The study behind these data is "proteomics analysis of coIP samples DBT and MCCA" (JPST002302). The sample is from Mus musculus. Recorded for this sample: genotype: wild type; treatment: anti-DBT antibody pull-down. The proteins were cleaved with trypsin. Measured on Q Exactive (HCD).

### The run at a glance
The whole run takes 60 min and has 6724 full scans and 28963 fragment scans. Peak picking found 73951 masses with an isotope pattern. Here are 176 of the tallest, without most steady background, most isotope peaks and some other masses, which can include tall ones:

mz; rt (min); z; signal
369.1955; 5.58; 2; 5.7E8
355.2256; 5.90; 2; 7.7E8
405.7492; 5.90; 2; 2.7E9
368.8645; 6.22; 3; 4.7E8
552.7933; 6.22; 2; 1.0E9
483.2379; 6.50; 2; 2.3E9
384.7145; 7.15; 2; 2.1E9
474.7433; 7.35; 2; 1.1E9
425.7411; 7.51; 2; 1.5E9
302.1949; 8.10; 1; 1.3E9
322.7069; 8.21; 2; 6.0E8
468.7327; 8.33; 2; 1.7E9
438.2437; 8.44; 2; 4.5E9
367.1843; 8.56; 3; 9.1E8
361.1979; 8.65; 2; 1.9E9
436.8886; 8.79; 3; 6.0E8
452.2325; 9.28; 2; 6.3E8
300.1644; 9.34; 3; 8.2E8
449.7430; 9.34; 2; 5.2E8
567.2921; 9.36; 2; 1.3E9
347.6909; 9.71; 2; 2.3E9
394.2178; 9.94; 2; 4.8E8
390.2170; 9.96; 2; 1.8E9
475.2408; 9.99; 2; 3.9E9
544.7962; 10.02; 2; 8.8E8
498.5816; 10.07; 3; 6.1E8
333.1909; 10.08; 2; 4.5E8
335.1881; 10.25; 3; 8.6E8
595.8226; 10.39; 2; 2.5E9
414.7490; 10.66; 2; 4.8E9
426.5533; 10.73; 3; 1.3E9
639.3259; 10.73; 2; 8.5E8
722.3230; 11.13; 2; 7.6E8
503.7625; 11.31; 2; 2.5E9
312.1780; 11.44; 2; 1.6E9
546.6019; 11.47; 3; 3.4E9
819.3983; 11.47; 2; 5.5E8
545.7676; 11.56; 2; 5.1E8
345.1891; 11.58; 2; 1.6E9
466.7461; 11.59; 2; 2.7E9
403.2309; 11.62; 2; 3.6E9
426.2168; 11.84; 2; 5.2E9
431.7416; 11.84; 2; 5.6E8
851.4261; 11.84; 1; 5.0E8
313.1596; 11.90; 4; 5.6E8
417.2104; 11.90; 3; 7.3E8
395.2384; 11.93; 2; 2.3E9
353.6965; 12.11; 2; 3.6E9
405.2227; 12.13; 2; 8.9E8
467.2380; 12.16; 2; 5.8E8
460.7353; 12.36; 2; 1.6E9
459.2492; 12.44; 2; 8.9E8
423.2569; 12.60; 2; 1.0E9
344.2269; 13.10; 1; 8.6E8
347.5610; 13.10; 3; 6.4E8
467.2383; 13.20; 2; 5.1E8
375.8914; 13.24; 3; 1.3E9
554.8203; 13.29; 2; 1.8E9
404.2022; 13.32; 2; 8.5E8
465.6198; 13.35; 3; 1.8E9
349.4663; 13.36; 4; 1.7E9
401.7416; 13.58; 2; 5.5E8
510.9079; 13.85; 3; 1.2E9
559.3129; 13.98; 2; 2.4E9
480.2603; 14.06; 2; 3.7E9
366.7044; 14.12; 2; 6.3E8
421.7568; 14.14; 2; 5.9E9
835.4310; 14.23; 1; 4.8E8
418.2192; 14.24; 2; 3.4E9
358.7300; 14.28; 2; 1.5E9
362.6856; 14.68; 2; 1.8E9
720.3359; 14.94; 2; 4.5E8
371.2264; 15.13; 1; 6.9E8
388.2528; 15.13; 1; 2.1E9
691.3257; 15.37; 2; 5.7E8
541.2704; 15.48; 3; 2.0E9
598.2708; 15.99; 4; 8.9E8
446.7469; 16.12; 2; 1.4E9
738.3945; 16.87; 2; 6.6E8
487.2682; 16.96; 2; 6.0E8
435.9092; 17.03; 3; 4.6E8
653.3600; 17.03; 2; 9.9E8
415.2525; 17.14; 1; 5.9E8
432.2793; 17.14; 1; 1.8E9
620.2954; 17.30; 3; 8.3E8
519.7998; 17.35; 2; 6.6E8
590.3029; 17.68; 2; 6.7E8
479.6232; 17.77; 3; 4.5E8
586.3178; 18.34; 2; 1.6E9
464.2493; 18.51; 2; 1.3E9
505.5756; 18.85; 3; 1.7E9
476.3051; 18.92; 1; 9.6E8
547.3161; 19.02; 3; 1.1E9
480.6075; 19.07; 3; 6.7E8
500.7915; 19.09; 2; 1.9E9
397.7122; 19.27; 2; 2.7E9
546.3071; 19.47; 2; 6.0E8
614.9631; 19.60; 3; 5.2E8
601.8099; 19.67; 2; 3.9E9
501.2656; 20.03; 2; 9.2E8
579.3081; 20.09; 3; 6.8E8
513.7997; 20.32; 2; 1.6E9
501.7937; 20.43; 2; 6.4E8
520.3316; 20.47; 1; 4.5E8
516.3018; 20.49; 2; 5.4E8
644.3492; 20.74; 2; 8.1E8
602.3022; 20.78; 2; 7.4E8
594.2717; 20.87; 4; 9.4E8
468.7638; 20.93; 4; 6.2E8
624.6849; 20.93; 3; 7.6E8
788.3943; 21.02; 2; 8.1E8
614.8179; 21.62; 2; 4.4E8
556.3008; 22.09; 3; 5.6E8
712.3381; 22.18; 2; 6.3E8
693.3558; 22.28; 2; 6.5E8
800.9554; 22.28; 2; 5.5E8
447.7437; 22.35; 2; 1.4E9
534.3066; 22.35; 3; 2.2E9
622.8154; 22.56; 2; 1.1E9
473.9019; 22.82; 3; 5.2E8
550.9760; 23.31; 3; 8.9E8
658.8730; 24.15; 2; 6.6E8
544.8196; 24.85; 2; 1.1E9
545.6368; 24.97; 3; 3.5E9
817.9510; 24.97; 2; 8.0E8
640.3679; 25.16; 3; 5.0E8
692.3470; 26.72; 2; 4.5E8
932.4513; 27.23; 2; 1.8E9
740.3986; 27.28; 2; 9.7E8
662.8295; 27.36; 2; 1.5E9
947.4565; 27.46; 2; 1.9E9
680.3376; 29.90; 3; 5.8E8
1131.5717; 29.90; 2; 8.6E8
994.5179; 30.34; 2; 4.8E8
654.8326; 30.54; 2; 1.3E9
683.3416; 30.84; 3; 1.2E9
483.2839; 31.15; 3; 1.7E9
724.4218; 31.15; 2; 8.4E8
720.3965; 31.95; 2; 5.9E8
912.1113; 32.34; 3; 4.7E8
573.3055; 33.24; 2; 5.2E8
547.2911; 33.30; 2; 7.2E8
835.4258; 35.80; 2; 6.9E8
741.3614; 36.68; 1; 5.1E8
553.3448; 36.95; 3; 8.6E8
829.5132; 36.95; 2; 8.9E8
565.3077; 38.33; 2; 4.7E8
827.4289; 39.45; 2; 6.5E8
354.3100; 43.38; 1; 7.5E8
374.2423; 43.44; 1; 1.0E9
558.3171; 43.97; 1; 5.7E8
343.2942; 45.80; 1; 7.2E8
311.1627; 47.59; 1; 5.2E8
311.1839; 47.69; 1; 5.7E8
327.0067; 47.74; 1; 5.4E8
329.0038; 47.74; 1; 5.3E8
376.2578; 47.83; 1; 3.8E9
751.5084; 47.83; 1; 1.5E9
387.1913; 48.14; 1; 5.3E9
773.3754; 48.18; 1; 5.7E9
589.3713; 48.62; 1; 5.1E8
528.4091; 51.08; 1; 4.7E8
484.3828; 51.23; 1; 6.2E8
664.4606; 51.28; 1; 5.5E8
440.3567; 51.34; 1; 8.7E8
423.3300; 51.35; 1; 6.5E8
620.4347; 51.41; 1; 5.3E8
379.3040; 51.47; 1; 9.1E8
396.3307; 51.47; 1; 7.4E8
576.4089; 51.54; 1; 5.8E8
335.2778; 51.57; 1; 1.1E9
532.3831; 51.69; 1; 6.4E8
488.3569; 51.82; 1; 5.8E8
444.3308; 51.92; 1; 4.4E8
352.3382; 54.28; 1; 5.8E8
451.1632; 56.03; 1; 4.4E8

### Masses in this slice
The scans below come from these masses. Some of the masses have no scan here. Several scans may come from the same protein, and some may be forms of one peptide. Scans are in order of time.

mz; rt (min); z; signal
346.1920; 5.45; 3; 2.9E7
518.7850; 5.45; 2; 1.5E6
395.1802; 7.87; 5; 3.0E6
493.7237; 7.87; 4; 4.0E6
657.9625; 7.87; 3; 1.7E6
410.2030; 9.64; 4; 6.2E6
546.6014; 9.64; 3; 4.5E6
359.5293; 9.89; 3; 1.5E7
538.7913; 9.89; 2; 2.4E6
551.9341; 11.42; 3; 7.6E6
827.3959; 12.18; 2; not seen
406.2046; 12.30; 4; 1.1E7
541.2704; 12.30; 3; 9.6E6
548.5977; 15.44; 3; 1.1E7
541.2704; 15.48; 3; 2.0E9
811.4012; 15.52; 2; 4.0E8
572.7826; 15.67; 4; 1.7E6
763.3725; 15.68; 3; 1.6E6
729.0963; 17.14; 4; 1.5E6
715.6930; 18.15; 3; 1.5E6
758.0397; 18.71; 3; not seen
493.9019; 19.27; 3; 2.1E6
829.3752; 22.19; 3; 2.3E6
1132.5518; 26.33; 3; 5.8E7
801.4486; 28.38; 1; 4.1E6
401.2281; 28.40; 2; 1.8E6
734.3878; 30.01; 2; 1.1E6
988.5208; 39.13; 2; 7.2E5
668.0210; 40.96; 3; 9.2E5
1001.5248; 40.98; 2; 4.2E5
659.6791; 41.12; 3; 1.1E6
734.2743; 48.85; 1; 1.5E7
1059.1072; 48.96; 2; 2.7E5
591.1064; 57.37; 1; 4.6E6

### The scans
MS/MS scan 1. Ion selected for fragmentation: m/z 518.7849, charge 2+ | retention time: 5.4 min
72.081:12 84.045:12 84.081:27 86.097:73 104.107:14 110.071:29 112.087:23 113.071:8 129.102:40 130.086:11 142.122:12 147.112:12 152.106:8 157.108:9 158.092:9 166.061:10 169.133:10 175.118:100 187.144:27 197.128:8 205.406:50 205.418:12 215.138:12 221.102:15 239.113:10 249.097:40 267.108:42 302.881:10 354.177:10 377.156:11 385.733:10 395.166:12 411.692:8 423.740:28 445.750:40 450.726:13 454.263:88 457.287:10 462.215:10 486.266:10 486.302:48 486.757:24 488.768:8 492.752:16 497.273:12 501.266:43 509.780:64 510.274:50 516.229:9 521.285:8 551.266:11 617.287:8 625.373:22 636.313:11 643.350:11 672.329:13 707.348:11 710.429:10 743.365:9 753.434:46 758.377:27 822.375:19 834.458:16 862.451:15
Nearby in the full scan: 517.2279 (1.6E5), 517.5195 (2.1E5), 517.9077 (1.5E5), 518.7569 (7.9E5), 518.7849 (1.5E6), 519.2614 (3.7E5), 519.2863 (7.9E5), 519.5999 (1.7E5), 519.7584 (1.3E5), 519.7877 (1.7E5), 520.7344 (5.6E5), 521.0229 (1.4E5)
Matches:
  EHQRPTLR	95%
Assigned peaks:
  84.045 imm E-H2O
  86.097 imm L/I
  110.071 imm H
  112.087 imm R-NH3
  157.108 y(1)-H2O
  158.092 y(1)-NH3
  175.118 y(1)
  187.144 internal TL-CO
  197.128 internal TL-H2O
  215.138 internal TL
  239.113 a(2)
  249.097 b(2)-H2O
  267.108 b(2)
  377.156 b(3)-H2O
  385.733 y(6)^2
  395.166 b(3)
  445.750 y(7)-NH3^2
  454.263 y(7)^2
  486.302 y(4)
  509.780 precursor-H2O^2
  510.274 precursor-NH3^2
  551.266 b(4)
  625.373 y(5)-NH3
  753.434 y(6)-NH3
  834.458 a(7)
  862.451 b(7)

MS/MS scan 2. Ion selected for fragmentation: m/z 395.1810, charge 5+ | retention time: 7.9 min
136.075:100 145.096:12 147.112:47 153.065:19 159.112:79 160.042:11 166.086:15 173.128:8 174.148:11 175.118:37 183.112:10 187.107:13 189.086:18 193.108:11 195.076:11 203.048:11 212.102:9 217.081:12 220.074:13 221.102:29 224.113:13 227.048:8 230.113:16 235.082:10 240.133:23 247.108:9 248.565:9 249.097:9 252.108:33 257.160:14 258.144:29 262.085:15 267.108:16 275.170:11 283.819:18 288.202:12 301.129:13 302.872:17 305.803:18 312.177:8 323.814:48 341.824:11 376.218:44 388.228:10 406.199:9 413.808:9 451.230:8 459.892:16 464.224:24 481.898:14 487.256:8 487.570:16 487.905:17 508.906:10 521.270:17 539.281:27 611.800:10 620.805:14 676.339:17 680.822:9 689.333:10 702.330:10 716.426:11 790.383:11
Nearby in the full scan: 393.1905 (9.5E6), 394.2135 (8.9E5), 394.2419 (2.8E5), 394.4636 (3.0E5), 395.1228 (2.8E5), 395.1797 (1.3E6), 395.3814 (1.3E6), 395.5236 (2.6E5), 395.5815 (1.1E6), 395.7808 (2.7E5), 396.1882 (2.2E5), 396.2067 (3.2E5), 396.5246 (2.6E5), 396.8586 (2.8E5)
Matches:
  TC(cam)SVM(ox)HEALHNHYTQK	98%
Assigned peaks:
  136.075 imm Y
  147.112 y(1)
  257.160 y(2)-H2O
  258.144 y(2)-NH3
  262.085 b(2)
  275.170 y(2)
  376.218 y(3)
  451.230 internal HEAL
  459.892 y(11)^3
  464.224 y(7)^2
  508.906 y(12)^3
  521.270 y(4)-H2O
  539.281 y(4)
  611.800 y(10)-H2O^2
  620.805 y(10)^2
  676.339 y(5)
  680.822 y(11)-NH3^2
  689.333 y(11)^2
  790.383 y(6)

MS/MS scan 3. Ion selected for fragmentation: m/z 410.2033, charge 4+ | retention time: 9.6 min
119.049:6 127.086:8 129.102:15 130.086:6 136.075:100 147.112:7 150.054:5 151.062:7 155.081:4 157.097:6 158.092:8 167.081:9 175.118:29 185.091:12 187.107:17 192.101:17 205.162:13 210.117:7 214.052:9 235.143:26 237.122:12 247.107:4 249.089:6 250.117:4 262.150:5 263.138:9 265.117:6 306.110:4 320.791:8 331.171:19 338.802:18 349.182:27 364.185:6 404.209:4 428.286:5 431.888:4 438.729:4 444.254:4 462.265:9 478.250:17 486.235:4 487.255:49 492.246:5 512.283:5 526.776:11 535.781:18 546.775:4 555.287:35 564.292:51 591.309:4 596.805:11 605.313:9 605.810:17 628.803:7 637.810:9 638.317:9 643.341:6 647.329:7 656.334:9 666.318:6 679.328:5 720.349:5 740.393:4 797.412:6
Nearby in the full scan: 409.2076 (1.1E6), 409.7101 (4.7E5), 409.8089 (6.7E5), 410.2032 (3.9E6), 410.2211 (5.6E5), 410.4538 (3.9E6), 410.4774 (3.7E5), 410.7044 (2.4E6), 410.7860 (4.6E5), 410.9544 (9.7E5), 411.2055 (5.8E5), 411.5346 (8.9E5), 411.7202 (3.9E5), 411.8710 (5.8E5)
Matches:
  VYTM(ox)GPPREELSSR	99%
Assigned peaks:
  127.086 internal GP-CO
  136.075 imm Y
  155.081 internal GP
  158.092 y(1)-NH3
  175.118 y(1)
  235.143 a(2)
  237.122 internal YT-CO
  247.107 internal YT-H2O
  249.089 internal TM(ox)
  262.150 y(2)
  263.138 b(2)
  265.117 internal YT
  306.110 internal TM(ox)G
  331.171 y(3)-H2O
  349.182 y(3)
  364.185 b(3)
  438.729 y(7)^2
  444.254 y(4)-H2O
  462.265 y(4)
  478.250 y(8)-H2O^2
  487.255 y(8)^2
  526.776 y(9)-H2O^2
  535.781 y(9)^2
  555.287 y(10)-H2O^2
  564.292 y(10)^2
  591.309 y(5)
  605.810 y(11)-CH4SO^2
  628.803 y(11)-H2O^2
  637.810 y(11)^2
  638.317 y(11)^2 isotope
  679.328 y(12)-H2O^2
  720.349 y(6)

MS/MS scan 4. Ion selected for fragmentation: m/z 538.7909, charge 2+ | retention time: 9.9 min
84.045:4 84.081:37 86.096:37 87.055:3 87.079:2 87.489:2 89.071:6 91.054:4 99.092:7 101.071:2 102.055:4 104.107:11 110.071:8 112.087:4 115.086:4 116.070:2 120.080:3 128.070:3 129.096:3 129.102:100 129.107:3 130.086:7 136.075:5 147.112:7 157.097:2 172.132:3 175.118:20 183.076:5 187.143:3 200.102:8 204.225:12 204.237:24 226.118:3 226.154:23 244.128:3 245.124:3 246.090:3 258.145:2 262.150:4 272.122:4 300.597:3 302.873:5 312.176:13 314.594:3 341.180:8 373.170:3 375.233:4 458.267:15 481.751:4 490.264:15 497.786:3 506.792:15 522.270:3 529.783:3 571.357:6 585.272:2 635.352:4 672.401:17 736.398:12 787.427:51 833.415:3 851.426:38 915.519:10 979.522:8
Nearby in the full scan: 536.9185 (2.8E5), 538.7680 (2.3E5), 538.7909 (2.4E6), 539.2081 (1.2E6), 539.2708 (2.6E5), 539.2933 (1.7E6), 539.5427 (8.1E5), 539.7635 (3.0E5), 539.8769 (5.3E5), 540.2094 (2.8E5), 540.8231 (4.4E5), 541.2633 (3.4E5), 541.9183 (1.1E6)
Matches:
  PKDTLM(ox)ISR	99%
Assigned peaks:
  84.081 imm K-NH3
  86.096 imm L/I
  112.087 imm R-NH3
  175.118 y(1)
  226.154 b(2)
  245.124 y(2)-NH3
  262.150 y(2)
  341.180 b(3)
  375.233 y(3)
  458.267 y(4)-CH4SO
  481.751 y(8)-NH3^2
  490.264 y(8)^2
  506.792 precursor-CH4SO^2
  522.270 y(4)
  529.783 precursor-H2O^2
  571.357 y(5)-CH4SO
  635.352 y(5)
  672.401 y(6)-CH4SO
  736.398 y(6)
  787.427 y(7)-CH4SO
  833.415 y(7)-H2O
  851.426 y(7)
  915.519 y(8)-CH4SO
  979.522 y(8)

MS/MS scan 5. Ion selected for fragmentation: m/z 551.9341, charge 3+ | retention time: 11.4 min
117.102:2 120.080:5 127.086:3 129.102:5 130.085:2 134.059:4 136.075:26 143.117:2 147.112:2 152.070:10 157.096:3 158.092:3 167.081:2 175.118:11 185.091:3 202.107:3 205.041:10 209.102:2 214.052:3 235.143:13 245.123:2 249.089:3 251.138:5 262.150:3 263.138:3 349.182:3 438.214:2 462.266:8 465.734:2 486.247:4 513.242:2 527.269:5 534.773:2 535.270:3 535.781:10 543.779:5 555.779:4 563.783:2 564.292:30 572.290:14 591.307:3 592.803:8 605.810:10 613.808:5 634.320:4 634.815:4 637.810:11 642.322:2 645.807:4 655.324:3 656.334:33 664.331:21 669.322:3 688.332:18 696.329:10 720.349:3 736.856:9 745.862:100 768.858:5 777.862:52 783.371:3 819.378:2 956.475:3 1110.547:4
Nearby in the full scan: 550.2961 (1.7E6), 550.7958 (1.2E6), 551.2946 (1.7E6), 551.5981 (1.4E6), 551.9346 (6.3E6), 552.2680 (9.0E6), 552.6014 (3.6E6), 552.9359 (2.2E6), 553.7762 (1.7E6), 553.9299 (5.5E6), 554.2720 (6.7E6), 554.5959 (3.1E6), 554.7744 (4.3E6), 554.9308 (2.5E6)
Matches:
  VYTM(ox)GP(ox)PREELSSR	50%
  VYTM(ox)GPP(ox)REELSSR	5%
The peaks do not settle the modification site.
Assigned peaks (best match):
  136.075 imm Y
  158.092 y(1)-NH3
  175.118 y(1)
  235.143 a(2)
  245.123 y(2)-NH3
  262.150 y(2)
  263.138 b(2)
  349.182 y(3)
  462.266 y(4)
  534.773 y(9)-H2O^2
  535.270 y(9)-NH3^2
  543.779 y(9)^2
  572.290 y(10)^2
  591.307 y(5)
  613.808 y(11)-CH4SO^2
  645.807 y(11)^2
  664.331 y(12)-CH4SO^2
  696.329 y(12)^2
  720.349 y(6)
  745.862 y(13)-CH4SO^2
  768.858 y(13)-H2O^2
  777.862 y(13)^2
  956.475 y(8)-NH3

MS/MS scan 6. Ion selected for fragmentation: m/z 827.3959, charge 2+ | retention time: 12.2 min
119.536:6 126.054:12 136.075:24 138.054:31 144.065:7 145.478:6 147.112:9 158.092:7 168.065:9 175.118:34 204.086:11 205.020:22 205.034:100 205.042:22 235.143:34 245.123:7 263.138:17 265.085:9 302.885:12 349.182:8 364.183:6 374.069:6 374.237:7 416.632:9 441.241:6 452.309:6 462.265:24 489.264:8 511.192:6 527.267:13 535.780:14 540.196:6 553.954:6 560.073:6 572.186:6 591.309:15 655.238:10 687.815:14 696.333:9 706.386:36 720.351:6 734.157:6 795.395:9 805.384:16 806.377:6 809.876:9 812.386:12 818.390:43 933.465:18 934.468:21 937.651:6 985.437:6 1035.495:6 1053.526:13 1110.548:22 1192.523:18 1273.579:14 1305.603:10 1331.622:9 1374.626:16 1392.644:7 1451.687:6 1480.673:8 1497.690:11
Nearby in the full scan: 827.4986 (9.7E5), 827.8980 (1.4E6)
Against scan 3, this peptide measures about 15.99 Da heavier. The peaks in common include scan 3's b(2), b(3), y(1), y(3), y(4), y(5), y(6) and y(9)^2.
Matches:
  VYTM(diox)GPPREELSSR	90%
Assigned peaks:
  136.075 imm Y
  158.092 y(1)-NH3
  175.118 y(1)
  235.143 a(2)
  245.123 y(2)-NH3
  263.138 b(2)
  265.085 internal TM(diox)
  349.182 y(3)
  364.183 b(3)
  462.265 y(4)
  527.267 y(9)-NH3^2
  535.780 y(9)^2
  591.309 y(5)
  687.815 b(12)-H2O^2
  696.333 y(12)^2
  720.351 y(6)
  818.390 precursor-H2O^2
  1053.526 y(9)-NH3
  1110.548 y(10)-NH3
  1192.523 b(10)
  1273.579 y(11)-NH3
  1305.603 b(11)
  1374.626 b(12)-H2O
  1392.644 b(12)

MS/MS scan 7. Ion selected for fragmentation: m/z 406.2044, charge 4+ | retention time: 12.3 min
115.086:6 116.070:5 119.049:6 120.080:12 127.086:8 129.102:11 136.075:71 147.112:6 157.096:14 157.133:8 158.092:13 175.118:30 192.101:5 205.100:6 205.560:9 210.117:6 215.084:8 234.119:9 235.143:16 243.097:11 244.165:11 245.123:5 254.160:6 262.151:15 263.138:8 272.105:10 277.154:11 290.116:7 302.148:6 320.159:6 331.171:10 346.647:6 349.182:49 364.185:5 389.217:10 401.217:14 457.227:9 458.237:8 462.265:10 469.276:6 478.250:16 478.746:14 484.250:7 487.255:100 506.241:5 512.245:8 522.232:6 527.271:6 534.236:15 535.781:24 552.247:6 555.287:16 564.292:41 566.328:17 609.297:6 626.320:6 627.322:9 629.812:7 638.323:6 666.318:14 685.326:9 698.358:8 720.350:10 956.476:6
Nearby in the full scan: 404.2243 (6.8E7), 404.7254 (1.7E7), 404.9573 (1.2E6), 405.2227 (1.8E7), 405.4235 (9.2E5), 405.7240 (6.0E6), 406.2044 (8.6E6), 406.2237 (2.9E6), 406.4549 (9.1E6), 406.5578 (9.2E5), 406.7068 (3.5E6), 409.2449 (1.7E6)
Against scan 3, this peptide measures about 16.00 Da lighter. Shared peaks include that scan's y(1), y(2), y(3), y(4), y(6), y(8)^2, y(9)^2 and y(10)^2. Shifted by that mass, divided by the ion's charge: that scan's y(11)^2 to 629.812.
Matches:
  VYTMGPPREELSSR	99%
Assigned peaks:
  136.075 imm Y
  158.092 y(1)-NH3
  175.118 y(1)
  235.143 a(2)
  245.123 y(2)-NH3
  254.160 internal PR
  262.151 y(2)
  263.138 b(2)
  272.105 internal TMG-H2O
  290.116 internal TMG
  331.171 y(3)-H2O
  349.182 y(3)
  364.185 b(3)
  462.265 y(4)
  478.250 y(8)-H2O^2
  478.746 y(8)-NH3^2
  487.255 y(8)^2
  512.245 internal PREE
  527.271 y(9)-NH3^2
  534.236 b(5)-H2O
  535.781 y(9)^2
  552.247 b(5)
  555.287 y(10)-H2O^2
  564.292 y(10)^2
  609.297 internal PPREE
  629.812 y(11)^2
  720.350 y(6)
  956.476 y(8)-NH3

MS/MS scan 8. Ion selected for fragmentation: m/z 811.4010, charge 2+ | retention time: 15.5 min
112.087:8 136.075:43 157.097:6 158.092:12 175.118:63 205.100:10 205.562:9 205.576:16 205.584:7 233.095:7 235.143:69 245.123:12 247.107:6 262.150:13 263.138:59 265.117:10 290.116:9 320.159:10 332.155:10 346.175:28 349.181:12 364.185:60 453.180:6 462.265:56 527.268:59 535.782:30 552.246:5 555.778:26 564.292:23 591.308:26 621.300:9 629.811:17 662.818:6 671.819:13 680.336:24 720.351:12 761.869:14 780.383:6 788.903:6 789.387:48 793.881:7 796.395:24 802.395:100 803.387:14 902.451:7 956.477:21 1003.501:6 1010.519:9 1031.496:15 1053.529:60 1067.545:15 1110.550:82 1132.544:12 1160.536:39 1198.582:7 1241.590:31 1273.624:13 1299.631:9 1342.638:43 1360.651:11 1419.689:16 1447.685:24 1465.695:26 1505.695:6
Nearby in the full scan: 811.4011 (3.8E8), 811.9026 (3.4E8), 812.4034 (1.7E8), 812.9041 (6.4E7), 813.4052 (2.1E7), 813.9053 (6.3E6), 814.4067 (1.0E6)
The same neutral mass as scan 7, in a different charge state, but 3 min later. Recurring here: that scan's y(1), y(2), y(3), y(4), y(6), y(9)^2, y(10)^2 and y(11)^2.
Matches:
  VYTMGPPREELSSR	99%
Assigned peaks:
  112.087 imm R-NH3
  136.075 imm Y
  158.092 y(1)-NH3
  175.118 y(1)
  205.100 internal TM-CO
  233.095 internal TM
  235.143 a(2)
  245.123 y(2)-NH3
  247.107 internal YT-H2O
  262.150 y(2)
  263.138 b(2)
  265.117 internal YT
  290.116 internal TMG
  332.155 y(3)-NH3
  346.175 b(3)-H2O
  349.181 y(3)
  364.185 b(3)
  453.180 internal YTMG
  462.265 y(4)
  527.268 y(9)-NH3^2
  535.782 y(9)^2
  552.246 b(5)
  555.778 y(10)-NH3^2
  564.292 y(10)^2
  591.308 y(5)
  621.300 y(11)-NH3^2
  629.811 y(11)^2
  671.819 b(12)-H2O^2
  680.336 y(12)^2
  720.351 y(6)
  761.869 y(13)^2
  802.395 precursor-H2O^2
  902.451 b(8)
  956.477 y(8)-NH3
  1003.501 a(9)
  1031.496 b(9)
  1053.529 y(9)-NH3
  1110.550 y(10)-NH3
  1132.544 a(10)
  1160.536 b(10)
  1241.590 y(11)-NH3
  1273.624 b(11)
  1342.638 b(12)-H2O
  1360.651 b(12)
  1419.689 a(13)
  1447.685 b(13)
  1505.695 y(13)-NH3

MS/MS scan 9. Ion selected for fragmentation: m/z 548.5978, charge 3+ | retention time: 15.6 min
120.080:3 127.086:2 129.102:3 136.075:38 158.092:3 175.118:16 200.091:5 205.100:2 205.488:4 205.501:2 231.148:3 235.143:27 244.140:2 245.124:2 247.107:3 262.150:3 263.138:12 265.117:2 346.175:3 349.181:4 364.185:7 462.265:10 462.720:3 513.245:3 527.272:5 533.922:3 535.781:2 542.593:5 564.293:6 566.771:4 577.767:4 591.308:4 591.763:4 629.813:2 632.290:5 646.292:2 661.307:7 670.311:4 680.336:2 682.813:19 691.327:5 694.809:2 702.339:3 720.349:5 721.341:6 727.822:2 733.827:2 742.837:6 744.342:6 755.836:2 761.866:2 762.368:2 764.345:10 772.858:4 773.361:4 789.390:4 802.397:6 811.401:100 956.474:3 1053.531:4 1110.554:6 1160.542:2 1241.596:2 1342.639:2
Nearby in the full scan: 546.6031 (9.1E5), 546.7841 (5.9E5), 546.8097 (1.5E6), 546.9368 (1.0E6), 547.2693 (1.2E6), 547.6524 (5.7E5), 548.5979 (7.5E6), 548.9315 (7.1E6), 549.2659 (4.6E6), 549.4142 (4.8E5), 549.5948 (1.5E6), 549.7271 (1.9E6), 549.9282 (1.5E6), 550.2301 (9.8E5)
Matches: no confident match

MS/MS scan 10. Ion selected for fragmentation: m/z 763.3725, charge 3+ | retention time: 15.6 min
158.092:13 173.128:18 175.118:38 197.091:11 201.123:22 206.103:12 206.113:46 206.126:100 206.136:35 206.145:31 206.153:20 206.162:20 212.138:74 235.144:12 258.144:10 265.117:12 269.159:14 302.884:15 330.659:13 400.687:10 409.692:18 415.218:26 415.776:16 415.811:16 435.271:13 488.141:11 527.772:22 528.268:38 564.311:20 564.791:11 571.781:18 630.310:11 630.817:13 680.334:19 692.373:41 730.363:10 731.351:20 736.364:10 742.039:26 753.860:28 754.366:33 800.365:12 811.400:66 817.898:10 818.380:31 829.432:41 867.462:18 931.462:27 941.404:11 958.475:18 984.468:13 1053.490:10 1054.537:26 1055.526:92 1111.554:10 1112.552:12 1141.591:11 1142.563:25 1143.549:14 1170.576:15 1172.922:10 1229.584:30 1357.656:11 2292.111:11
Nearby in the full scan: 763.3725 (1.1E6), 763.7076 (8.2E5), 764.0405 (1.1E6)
Matches:
  IRENM(ox)ASLQSSPQ(deam)HQELFR	99%
Assigned peaks:
  158.092 y(1)-NH3
  175.118 y(1)
  330.659 b(5)^2
  400.687 b(7)-H2O^2
  409.692 b(7)^2
  415.218 y(6)^2
  435.271 y(3)
  528.268 y(8)^2
  564.311 y(4)
  571.781 y(9)^2
  692.373 y(5)
  731.351 b(6)
  742.039 precursor-CH4SO^3
  800.365 b(7)-H2O
  818.380 b(7)
  829.432 y(6)
  867.462 b(8)-CH4SO
  931.462 b(8)
  958.475 y(7)
  1055.526 y(8)
  1142.563 y(9)
  1229.584 y(10)
  1357.656 y(11)

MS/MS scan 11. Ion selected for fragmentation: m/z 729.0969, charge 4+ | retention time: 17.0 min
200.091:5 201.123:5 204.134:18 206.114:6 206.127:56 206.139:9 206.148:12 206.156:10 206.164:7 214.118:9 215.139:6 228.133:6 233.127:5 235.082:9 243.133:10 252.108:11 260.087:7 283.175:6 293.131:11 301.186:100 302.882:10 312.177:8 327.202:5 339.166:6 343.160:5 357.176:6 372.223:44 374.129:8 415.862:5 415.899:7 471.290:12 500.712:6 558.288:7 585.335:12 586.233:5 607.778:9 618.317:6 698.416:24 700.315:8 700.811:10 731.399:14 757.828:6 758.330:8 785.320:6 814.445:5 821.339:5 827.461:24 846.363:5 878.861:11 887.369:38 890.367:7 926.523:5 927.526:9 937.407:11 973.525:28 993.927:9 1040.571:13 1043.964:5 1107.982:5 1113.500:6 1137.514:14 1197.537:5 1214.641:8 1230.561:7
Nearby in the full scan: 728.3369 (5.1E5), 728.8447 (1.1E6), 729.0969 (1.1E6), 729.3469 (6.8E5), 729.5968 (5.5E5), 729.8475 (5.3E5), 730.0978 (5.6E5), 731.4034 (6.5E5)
Matches:
  NHKEEM(ox)SQLTGQN(deam)SGDVNVEINVAPGK at M+1	75%
  NHKEEM(ox)SQLTGQ(deam)NSGDVNVEINVAPGK at M+1	15%
Assigned peaks (best match):
  204.134 y(2)
  214.118 internal VN
  215.139 internal LT
  228.133 internal IN
  235.082 b(2)-NH3
  243.133 internal EI
  252.108 b(2)
  260.087 internal N(deam)SG
  283.175 y(3)-H2O
  301.186 y(3)
  327.202 internal INV
  339.166 internal EIN-H2O
  343.160 internal NVE
  357.176 internal EIN
  372.223 y(4)
  471.290 y(5)
  500.712 b(8)^2
  585.335 y(6)
  607.778 b(10)^2
  698.416 y(7)
  700.315 b(12)^2
  700.811 b(12)^2 isotope
  757.828 b(13)^2
  758.330 b(13)^2 isotope
  785.320 b(6)
  821.339 b(15)-NH3^2
  827.461 y(8)
  878.861 b(16)-NH3^2
  887.369 b(16)^2
  926.523 y(9)
  927.526 y(9) isotope
  993.927 b(18)^2
  1040.571 y(10)
  1107.982 b(20)^2
  1113.500 b(9)

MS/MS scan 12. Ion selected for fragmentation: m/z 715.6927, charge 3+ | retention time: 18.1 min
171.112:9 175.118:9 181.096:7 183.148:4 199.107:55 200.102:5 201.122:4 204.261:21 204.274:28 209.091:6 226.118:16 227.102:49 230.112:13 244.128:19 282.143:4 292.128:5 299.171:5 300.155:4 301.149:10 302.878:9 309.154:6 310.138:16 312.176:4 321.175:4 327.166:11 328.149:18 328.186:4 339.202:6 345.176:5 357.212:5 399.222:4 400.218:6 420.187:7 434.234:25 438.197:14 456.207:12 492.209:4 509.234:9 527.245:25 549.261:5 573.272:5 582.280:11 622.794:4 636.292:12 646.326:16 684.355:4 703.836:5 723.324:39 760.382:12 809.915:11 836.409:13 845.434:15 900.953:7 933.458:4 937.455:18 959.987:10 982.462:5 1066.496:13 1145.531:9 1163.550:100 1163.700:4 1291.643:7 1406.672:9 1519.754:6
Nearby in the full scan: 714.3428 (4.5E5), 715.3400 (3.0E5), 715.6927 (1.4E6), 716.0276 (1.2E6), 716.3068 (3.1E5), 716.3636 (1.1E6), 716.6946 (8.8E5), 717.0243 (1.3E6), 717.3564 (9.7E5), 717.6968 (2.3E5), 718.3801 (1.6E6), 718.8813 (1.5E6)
Matches:
  (+26)-EATQAVLDKPETLSSDASTR	90%
Assigned peaks:
  171.112 internal AV
  175.118 y(1)
  199.107 a(2)
  200.102 internal QA
  201.122 internal LS
  209.091 b(2)-H2O
  227.102 b(2)
  230.112 internal TQ
  244.128 internal DK
  299.171 internal QAV
  300.155 a(3)
  301.149 internal ATQ
  310.138 b(3)-H2O
  328.149 b(3)
  328.186 internal VLD
  357.212 internal LDK
  399.222 internal AVLD
  400.218 internal TQAV
  434.234 y(4)
  438.197 b(4)-H2O
  456.207 b(4)
  509.234 b(5)-H2O
  527.245 b(5)
  549.261 y(5)
  573.272 y(11)-H2O^2
  582.280 y(11)^2
  636.292 y(6)
  646.326 y(12)^2
  703.836 y(13)^2
  723.324 y(7)
  760.382 y(14)^2
  809.915 y(15)^2
  836.409 y(8)
  845.434 y(16)^2
  900.953 y(17)-NH3^2
  937.455 y(9)
  959.987 y(18)^2
  1066.496 y(10)
  1145.531 y(11)-H2O
  1163.550 y(11)
  1291.643 y(12)
  1406.672 y(13)
  1519.754 y(14)

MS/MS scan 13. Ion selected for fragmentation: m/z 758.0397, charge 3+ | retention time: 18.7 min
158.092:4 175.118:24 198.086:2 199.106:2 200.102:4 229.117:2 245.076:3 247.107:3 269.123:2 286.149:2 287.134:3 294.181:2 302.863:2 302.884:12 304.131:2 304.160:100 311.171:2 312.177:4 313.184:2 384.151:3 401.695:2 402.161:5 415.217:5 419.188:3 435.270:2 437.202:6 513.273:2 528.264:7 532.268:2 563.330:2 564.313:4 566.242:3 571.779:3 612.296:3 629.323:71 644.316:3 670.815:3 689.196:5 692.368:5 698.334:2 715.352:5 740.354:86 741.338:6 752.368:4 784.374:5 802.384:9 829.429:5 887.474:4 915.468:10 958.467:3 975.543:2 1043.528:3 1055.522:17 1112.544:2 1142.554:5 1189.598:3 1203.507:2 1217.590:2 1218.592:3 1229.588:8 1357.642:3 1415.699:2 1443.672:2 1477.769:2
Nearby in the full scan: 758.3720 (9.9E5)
Relative to scan 10, this peptide measures about 16.00 Da lighter. The peaks in common include that scan's y(6)^2, y(7), y(8), y(8)^2, y(9), y(9)^2, y(10) and y(11). Shifted by that mass, divided by the ion's charge: scan 10's b(6) to 715.352, b(7) to 802.384, b(7)^2 to 401.695, b(8) to 915.468.
Matches:
  IRENMASLQSSPQ(deam)HQELFR	99%
Assigned peaks:
  158.092 y(1)-NH3
  175.118 y(1)
  401.695 b(7)^2
  415.217 y(6)^2
  435.270 y(3)
  513.273 b(4)
  528.264 y(8)^2
  564.313 y(4)
  571.779 y(9)^2
  644.316 b(5)
  670.815 y(11)-NH3^2
  692.368 y(5)
  715.352 b(6)
  752.368 precursor-NH3^3
  784.374 b(7)-H2O
  802.384 b(7)
  829.429 y(6)
  887.474 a(8)
  915.468 b(8)
  958.467 y(7)
  1043.528 b(9)
  1055.522 y(8)
  1112.544 b(10)-H2O
  1142.554 y(9)
  1189.598 a(11)
  1217.590 b(11)
  1218.592 b(11) isotope
  1229.588 y(10)
  1357.642 y(11)
  1443.672 b(13)

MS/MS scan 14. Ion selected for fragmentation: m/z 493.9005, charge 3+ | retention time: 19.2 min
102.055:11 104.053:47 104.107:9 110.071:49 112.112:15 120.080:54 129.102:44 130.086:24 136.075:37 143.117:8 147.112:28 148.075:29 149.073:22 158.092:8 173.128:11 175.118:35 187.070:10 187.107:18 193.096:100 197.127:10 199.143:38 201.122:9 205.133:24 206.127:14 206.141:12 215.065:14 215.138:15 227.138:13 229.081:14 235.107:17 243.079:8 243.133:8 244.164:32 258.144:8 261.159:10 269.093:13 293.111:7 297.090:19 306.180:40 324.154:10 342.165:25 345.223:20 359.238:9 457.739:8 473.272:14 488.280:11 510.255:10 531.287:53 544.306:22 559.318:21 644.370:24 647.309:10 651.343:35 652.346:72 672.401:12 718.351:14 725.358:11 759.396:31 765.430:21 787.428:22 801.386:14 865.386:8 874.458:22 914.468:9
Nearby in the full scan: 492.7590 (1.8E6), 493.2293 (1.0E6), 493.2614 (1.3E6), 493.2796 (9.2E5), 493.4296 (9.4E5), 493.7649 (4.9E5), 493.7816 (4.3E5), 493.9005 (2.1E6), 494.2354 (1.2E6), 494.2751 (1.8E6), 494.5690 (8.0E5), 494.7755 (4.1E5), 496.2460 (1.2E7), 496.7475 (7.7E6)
Matches:
  MQELLM(ox)AHDFTK	90%
Assigned peaks:
  102.055 imm E
  104.053 imm M
  110.071 imm H
  120.080 imm F
  129.102 y(1)-H2O
  130.086 y(1)-NH3
  147.112 y(1)
  243.079 b(2)-NH3
  510.255 y(4)
  647.309 y(5)
  718.351 y(6)
  801.386 y(7)-CH4SO
  865.386 y(7)
  914.468 y(8)-CH4SO

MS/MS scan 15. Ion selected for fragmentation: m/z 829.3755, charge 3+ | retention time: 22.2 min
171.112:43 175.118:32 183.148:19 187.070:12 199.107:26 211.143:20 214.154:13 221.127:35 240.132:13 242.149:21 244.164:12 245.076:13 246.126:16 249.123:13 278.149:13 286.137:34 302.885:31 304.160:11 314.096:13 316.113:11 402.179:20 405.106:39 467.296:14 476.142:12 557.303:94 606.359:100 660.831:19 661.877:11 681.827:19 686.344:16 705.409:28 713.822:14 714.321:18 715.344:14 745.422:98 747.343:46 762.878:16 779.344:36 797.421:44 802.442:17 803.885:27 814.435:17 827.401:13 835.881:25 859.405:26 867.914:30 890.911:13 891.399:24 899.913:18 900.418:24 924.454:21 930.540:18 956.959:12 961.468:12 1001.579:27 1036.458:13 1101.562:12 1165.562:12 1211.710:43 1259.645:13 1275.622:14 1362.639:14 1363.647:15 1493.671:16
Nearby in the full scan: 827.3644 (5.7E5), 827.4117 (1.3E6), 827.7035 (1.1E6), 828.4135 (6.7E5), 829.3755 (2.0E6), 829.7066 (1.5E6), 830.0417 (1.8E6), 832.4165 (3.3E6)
Matches:
  VADEC(cam)IQIMGGM(ox)GFM(ox)KEPGVER	95%
  VADEC(cam)IQIM(ox)GGMGFM(ox)KEPGVER	5%
The peaks do not settle the modification site.
Assigned peaks (best match):
  171.112 b(2)
  175.118 y(1)
  286.137 b(3)
  304.160 y(2)
  316.113 internal ADE
  402.179 internal C(cam)IQ
  405.106 internal DEC(cam)
  476.142 internal ADEC(cam)
  557.303 y(5)
  681.827 y(13)-CH4SO^2
  686.344 y(6)
  713.822 y(13)^2
  714.321 y(13)^2 isotope
  747.343 y(14)-CH4SO^2
  779.344 y(14)^2
  803.885 y(15)-CH4SO^2
  814.435 y(7)
  835.881 y(15)^2
  867.914 y(16)-CH4SO^2
  890.911 y(16)-H2O^2
  891.399 y(16)-NH3^2
  899.913 y(16)^2
  900.418 y(16)^2 isotope
  961.468 y(8)
  1036.458 y(18)^2
  1101.562 y(10)-CH4SO
  1165.562 y(10)
  1362.639 y(13)-CH4SO
  1363.647 y(13)-CH4SO isotope
  1493.671 y(14)-CH4SO

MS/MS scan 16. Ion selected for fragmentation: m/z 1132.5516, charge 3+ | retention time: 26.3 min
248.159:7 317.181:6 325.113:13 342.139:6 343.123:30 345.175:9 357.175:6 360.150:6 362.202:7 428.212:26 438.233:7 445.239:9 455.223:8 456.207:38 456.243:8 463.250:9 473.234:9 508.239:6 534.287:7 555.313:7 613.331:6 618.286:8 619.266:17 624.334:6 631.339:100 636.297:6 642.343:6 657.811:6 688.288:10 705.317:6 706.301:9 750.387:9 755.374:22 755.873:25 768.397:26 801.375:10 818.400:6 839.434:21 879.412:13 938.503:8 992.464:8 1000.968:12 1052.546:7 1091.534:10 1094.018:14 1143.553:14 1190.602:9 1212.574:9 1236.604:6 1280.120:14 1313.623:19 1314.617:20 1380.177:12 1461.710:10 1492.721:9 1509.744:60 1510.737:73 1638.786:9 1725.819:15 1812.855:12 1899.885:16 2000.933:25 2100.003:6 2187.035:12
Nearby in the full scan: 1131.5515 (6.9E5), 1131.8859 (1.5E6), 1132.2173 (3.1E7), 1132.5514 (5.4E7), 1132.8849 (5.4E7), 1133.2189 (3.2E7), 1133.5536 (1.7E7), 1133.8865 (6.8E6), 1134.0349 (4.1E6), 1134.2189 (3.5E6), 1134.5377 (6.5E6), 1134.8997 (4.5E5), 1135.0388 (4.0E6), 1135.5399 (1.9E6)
Matches:
  QSSGLYSLSSVVSVTSSSQ(deam)PVTC(cam)NVAHPATNTK at M+1	90%
Assigned peaks:
  248.159 y(2)
  342.139 b(4)-H2O
  343.123 b(4)-NH3
  345.175 y(3)-NH3
  360.150 b(4)
  362.202 y(3)
  445.239 y(4)-H2O
  455.223 b(5)-H2O
  456.207 b(5)-NH3
  463.250 y(4)
  473.234 b(5)
  534.287 y(5)
  613.331 y(6)-H2O
  618.286 b(6)-H2O
  619.266 b(6)-NH3
  631.339 y(6)
  636.297 b(6)
  705.317 b(7)-H2O
  706.301 b(7)-NH3
  750.387 y(7)-H2O
  755.374 y(14)^2
  755.873 y(14)^2 isotope
  768.397 y(7)
  818.400 b(8)-H2O
  839.434 y(8)
  938.503 y(9)
  992.464 b(10)-H2O
  1000.968 y(19)^2
  1052.546 y(10)
  1091.534 b(11)-H2O
  1094.018 y(21)^2
  1143.553 y(22)^2
  1190.602 b(12)-H2O
  1212.574 y(11)
  1236.604 y(24)^2
  1280.120 y(25)^2
  1313.623 y(12)
  1314.617 y(12) isotope
  1380.177 y(27)^2
  1461.710 y(28)^2
  1492.721 y(14)-NH3
  1509.744 y(14)
  1510.737 y(14) isotope
  1638.786 y(15)
  1725.819 y(16)
  1812.855 y(17)
  1899.885 y(18)
  2000.933 y(19)
  2100.003 y(20)
  2187.035 y(21)

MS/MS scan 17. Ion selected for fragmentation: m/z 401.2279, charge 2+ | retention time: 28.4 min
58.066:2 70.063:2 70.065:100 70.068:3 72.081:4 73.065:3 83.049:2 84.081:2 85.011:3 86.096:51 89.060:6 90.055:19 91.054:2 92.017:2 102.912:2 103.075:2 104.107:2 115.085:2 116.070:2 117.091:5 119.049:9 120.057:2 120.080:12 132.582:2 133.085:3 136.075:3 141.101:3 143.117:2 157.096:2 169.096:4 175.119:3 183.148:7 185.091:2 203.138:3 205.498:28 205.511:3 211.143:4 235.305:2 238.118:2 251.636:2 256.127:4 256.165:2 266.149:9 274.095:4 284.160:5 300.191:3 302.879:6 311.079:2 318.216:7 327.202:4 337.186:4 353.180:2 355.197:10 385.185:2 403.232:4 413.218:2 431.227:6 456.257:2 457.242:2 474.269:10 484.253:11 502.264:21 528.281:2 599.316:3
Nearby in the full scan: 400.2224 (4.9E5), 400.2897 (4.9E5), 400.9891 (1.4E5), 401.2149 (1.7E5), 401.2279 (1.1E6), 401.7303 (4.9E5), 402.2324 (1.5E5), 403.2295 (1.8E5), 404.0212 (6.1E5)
Matches:
  APSVFPLA	98%
Assigned peaks:
  70.065 imm P
  72.081 imm V
  86.096 imm L/I
  90.055 y(1)
  120.080 imm F
  141.101 a(2)
  157.096 internal PS-CO
  169.096 b(2)
  183.148 internal PL-CO
  185.091 internal PS
  203.138 y(2)
  211.143 internal PL
  238.118 b(3)-H2O
  256.127 b(3)
  266.149 internal PSV-H2O
  284.160 internal PSV
  300.191 y(3)
  327.202 a(4)
  337.186 b(4)-H2O
  355.197 b(4)
  431.227 internal PSVF
  474.269 a(5)
  484.253 b(5)-H2O
  502.264 b(5)
  528.281 internal PSVFP
  599.316 b(6)

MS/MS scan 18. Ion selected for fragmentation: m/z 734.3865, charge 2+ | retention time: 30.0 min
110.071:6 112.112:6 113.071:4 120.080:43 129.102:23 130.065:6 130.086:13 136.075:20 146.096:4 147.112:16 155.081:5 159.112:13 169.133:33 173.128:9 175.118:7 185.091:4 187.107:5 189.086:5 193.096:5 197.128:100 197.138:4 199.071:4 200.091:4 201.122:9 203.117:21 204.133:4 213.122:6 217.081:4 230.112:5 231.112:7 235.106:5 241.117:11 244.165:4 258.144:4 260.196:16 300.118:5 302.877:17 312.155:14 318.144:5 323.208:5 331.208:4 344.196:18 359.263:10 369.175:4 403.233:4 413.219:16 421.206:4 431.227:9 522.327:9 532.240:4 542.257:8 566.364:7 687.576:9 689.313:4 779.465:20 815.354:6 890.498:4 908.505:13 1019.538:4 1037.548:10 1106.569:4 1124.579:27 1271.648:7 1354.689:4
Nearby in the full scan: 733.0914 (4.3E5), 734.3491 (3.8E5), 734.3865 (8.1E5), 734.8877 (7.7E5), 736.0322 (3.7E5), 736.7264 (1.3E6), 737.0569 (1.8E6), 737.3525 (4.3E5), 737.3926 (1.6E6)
Matches:
  (+26)-LGFSEEGSLYVLK	85%
Assigned peaks:
  112.112 a(1)
  120.080 imm F
  129.102 y(1)-H2O
  130.086 y(1)-NH3
  136.075 imm Y
  147.112 y(1)
  169.133 a(2)
  173.128 internal SL-CO
  189.086 internal SE-CO
  197.128 b(2)
  199.071 internal SE-H2O
  201.122 internal SL
  217.081 internal SE
  235.106 internal FS
  258.144 internal GSL
  260.196 y(2)
  344.196 b(3)
  359.263 y(3)
  403.233 a(4)
  413.219 b(4)-H2O
  421.206 internal GSLY
  431.227 b(4)
  522.327 y(4)
  542.257 b(5)-H2O
  689.313 b(6)
  779.465 y(7)
  815.354 b(8)-H2O
  890.498 y(8)-H2O
  908.505 y(8)
  1019.538 y(9)-H2O
  1037.548 y(9)
  1106.569 y(10)-H2O
  1124.579 y(10)
  1271.648 y(11)

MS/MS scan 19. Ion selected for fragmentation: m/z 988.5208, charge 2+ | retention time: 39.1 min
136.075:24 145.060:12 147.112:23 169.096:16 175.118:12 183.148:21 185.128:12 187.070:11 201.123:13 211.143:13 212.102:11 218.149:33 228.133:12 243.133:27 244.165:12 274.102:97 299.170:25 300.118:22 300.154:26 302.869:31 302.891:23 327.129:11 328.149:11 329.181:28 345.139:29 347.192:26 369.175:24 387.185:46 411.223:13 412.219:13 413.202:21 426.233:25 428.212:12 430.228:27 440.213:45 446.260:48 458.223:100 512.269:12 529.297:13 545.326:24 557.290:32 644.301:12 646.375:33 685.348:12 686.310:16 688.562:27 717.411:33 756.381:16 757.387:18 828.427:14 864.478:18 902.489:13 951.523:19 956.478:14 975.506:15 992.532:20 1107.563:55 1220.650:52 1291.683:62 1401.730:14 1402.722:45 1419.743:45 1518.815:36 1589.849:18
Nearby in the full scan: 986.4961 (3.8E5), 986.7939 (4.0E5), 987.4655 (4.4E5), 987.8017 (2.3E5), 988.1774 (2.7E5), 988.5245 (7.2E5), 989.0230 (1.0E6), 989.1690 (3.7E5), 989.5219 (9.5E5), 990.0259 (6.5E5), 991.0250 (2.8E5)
Matches:
  SGELAVQALDQFATVVEAK	99%
Assigned peaks:
  145.060 b(2)
  147.112 y(1)
  185.128 internal LA
  187.070 internal GE
  201.123 y(2)-NH3
  218.149 y(2)
  228.133 internal VQ
  243.133 internal EL
  274.102 b(3)
  299.170 internal AVQ
  300.154 internal GEL
  329.181 y(3)-H2O
  347.192 y(3)
  369.175 b(4)-H2O
  387.185 b(4)
  428.212 internal QALD
  430.228 a(5)
  440.213 b(5)-H2O
  446.260 y(4)
  458.223 b(5)
  529.297 a(6)
  545.326 y(5)
  557.290 b(6)
  646.375 y(6)
  685.348 b(7)
  717.411 y(7)
  756.381 b(8)
  864.478 y(8)
  975.506 y(9)-NH3
  992.532 y(9)
  1107.563 y(10)
  1220.650 y(11)
  1291.683 y(12)
  1401.730 y(13)-H2O
  1402.722 y(13)-NH3
  1419.743 y(13)
  1518.815 y(14)
  1589.849 y(15)

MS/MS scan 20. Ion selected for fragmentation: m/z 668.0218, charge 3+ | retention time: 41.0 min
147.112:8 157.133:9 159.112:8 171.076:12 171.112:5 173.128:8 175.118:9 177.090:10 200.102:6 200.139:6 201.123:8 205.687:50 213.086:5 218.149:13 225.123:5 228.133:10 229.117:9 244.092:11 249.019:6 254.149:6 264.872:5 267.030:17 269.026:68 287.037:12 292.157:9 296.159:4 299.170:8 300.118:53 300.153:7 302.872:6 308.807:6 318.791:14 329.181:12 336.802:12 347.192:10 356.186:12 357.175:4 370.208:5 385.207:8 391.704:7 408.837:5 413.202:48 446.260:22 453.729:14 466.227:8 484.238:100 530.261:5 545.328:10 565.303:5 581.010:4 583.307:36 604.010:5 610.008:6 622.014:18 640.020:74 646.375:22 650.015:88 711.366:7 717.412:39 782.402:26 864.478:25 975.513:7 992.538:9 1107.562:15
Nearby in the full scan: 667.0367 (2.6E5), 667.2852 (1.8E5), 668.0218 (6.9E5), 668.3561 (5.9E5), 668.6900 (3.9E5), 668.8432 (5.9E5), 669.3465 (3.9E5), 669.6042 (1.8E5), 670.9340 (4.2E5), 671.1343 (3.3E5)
Relative to scan 19, the neutral mass is about 26.02 Da heavier. Shared peaks include that scan's y(3), y(4), y(5), y(6), y(7), y(8), y(9) and y(10). Moved by the same mass: that scan's b(2) to 171.076, b(3) to 300.118, b(4) to 413.202, b(5) to 484.238, b(6) to 583.307.
Matches:
  (+26)-SGELAVQALDQFATVVEAK	90%
Assigned peaks:
  147.112 y(1)
  171.076 b(2)
  171.112 internal AV
  200.102 internal QA
  200.139 y(2)-H2O
  201.123 y(2)-NH3
  218.149 y(2)
  228.133 internal VQ
  229.117 internal LD
  244.092 internal DQ
  299.170 internal AVQ
  300.118 b(3)
  300.153 internal GEL
  329.181 y(3)-H2O
  347.192 y(3)
  357.175 internal LDQ
  370.208 internal AVQA
  385.207 a(4)
  413.202 b(4)
  446.260 y(4)
  466.227 b(5)-H2O
  484.238 b(5)
  545.328 y(5)
  583.307 b(6)
  646.375 y(6)
  711.366 b(7)
  717.412 y(7)
  782.402 b(8)
  864.478 y(8)
  975.513 y(9)-NH3
  992.538 y(9)
  1107.562 y(10)

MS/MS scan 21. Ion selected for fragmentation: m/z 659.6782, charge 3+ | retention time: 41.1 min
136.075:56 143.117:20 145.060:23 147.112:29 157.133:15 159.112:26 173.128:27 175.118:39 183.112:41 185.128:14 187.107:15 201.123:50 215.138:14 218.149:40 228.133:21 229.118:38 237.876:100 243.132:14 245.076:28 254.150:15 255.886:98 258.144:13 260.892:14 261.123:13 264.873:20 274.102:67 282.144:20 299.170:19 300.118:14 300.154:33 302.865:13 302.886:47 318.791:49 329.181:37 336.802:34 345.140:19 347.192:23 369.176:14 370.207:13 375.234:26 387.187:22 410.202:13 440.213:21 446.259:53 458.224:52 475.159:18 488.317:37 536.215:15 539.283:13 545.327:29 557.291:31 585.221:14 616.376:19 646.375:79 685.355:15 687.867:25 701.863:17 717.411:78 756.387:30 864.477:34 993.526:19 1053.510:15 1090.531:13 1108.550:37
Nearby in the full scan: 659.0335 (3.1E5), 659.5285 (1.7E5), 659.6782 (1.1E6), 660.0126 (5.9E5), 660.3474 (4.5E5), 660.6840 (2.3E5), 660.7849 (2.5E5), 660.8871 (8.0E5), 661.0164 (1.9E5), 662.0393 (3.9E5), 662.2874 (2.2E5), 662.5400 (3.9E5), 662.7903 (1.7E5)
Against scan 19, this peptide measures about 0.99 Da heavier. Shared peaks include that scan's y(1), y(2), y(3), y(4), y(5), y(6), y(7) and y(8). Shifted by that mass: scan 19's y(9) to 993.526, y(10) to 1108.550.
Matches:
  SGELAVQALDQ(deam)FATVVEAK	98%
Assigned peaks:
  145.060 b(2)
  147.112 y(1)
  157.133 internal LA-CO
  185.128 internal LA
  201.123 y(2)-NH3
  215.138 internal EL-CO
  218.149 y(2)
  228.133 internal VQ
  229.118 internal LD
  243.132 internal EL
  245.076 internal DQ(deam)
  274.102 b(3)
  282.144 internal GEL-H2O
  299.170 internal AVQ
  300.154 internal GEL
  329.181 y(3)-H2O
  347.192 y(3)
  369.176 b(4)-H2O
  370.207 internal AVQA
  387.187 b(4)
  440.213 b(5)-H2O
  446.259 y(4)
  458.224 b(5)
  539.283 b(6)-H2O
  545.327 y(5)
  557.291 b(6)
  646.375 y(6)
  685.355 b(7)
  701.863 y(13)-H2O^2
  717.411 y(7)
  756.387 b(8)
  864.477 y(8)
  993.526 y(9)
  1090.531 y(10)-H2O
  1108.550 y(10)

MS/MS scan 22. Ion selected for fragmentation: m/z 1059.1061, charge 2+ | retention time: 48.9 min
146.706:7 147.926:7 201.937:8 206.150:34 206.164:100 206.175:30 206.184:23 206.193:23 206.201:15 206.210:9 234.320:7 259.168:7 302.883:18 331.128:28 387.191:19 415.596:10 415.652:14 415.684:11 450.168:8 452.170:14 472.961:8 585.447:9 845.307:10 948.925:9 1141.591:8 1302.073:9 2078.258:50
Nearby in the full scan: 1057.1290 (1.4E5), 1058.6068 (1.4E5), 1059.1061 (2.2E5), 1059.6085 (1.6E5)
Matches: not identified

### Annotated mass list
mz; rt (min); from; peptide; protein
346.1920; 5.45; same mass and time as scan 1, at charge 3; EHQRPTLR; Casq2
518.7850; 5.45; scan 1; EHQRPTLR; Casq2
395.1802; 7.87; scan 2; TC(cam)SVM(ox)HEALHNHYTQK; -
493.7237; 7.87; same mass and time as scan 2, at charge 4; TC(cam)SVM(ox)HEALHNHYTQK; -
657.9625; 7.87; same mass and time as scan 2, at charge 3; TC(cam)SVM(ox)HEALHNHYTQK; -
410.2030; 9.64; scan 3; VYTM(ox)GPPREELSSR; -
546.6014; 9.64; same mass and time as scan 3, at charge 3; VYTM(ox)GPPREELSSR; -
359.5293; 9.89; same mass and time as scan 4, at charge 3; PKDTLM(ox)ISR; -
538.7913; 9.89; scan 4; PKDTLM(ox)ISR; -
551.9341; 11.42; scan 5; VYTM(ox)GP(ox)PREELSSR (only a guess); -
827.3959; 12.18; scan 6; VYTM(diox)GPPREELSSR; -
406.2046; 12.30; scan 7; VYTMGPPREELSSR; -
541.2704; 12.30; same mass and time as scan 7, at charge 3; VYTMGPPREELSSR; -
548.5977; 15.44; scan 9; no label; -
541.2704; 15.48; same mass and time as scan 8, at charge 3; VYTMGPPREELSSR; -
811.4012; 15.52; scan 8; VYTMGPPREELSSR; -
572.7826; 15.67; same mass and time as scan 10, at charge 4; IRENM(ox)ASLQSSPQ(deam)HQELFR; Acadvl
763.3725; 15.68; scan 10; IRENM(ox)ASLQSSPQ(deam)HQELFR; Acadvl
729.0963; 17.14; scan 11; NHKEEM(ox)SQLTGQN(deam)SGDVNVEINVAPGK at M+1 (uncertain); KRT9 of Homo sapiens (or a close relative), a contaminant
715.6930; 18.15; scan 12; (+26)-EATQAVLDKPETLSSDASTR; Acadvl
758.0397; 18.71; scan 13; IRENMASLQSSPQ(deam)HQELFR; Acadvl
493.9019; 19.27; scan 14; MQELLM(ox)AHDFTK; Ehd2
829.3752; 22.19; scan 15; VADEC(cam)IQIMGGM(ox)GFM(ox)KEPGVER (site uncertain); Acadvl
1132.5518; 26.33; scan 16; QSSGLYSLSSVVSVTSSSQ(deam)PVTC(cam)NVAHPATNTK at M+1; -
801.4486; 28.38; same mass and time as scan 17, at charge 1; APSVFPLA; -
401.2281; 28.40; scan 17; APSVFPLA; -
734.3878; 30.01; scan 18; (+26)-LGFSEEGSLYVLK; Casq2
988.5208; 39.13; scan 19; SGELAVQALDQFATVVEAK; Acadvl
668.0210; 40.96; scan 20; (+26)-SGELAVQALDQFATVVEAK; Acadvl
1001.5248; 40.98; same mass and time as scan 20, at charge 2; (+26)-SGELAVQALDQFATVVEAK; Acadvl
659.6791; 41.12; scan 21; SGELAVQALDQ(deam)FATVVEAK; Acadvl
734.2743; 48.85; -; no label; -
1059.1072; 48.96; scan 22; no label; -
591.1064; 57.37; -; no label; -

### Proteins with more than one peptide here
- Scans 1 and 18: 2 peptides of Calsequestrin-2 (Casq2, O09161). These scans cover residues 106-118 and 243-250 of its 415 residues.
- Scans 10, 12, 13, 15, 19, 20 and 21: 4 peptides of Very long-chain specific acyl-CoA dehydrogenase, mitochondrial (Acadvl, P50544). These scans cover residues 44-63, 430-451, 533-551 and 615-633 of its 656 residues.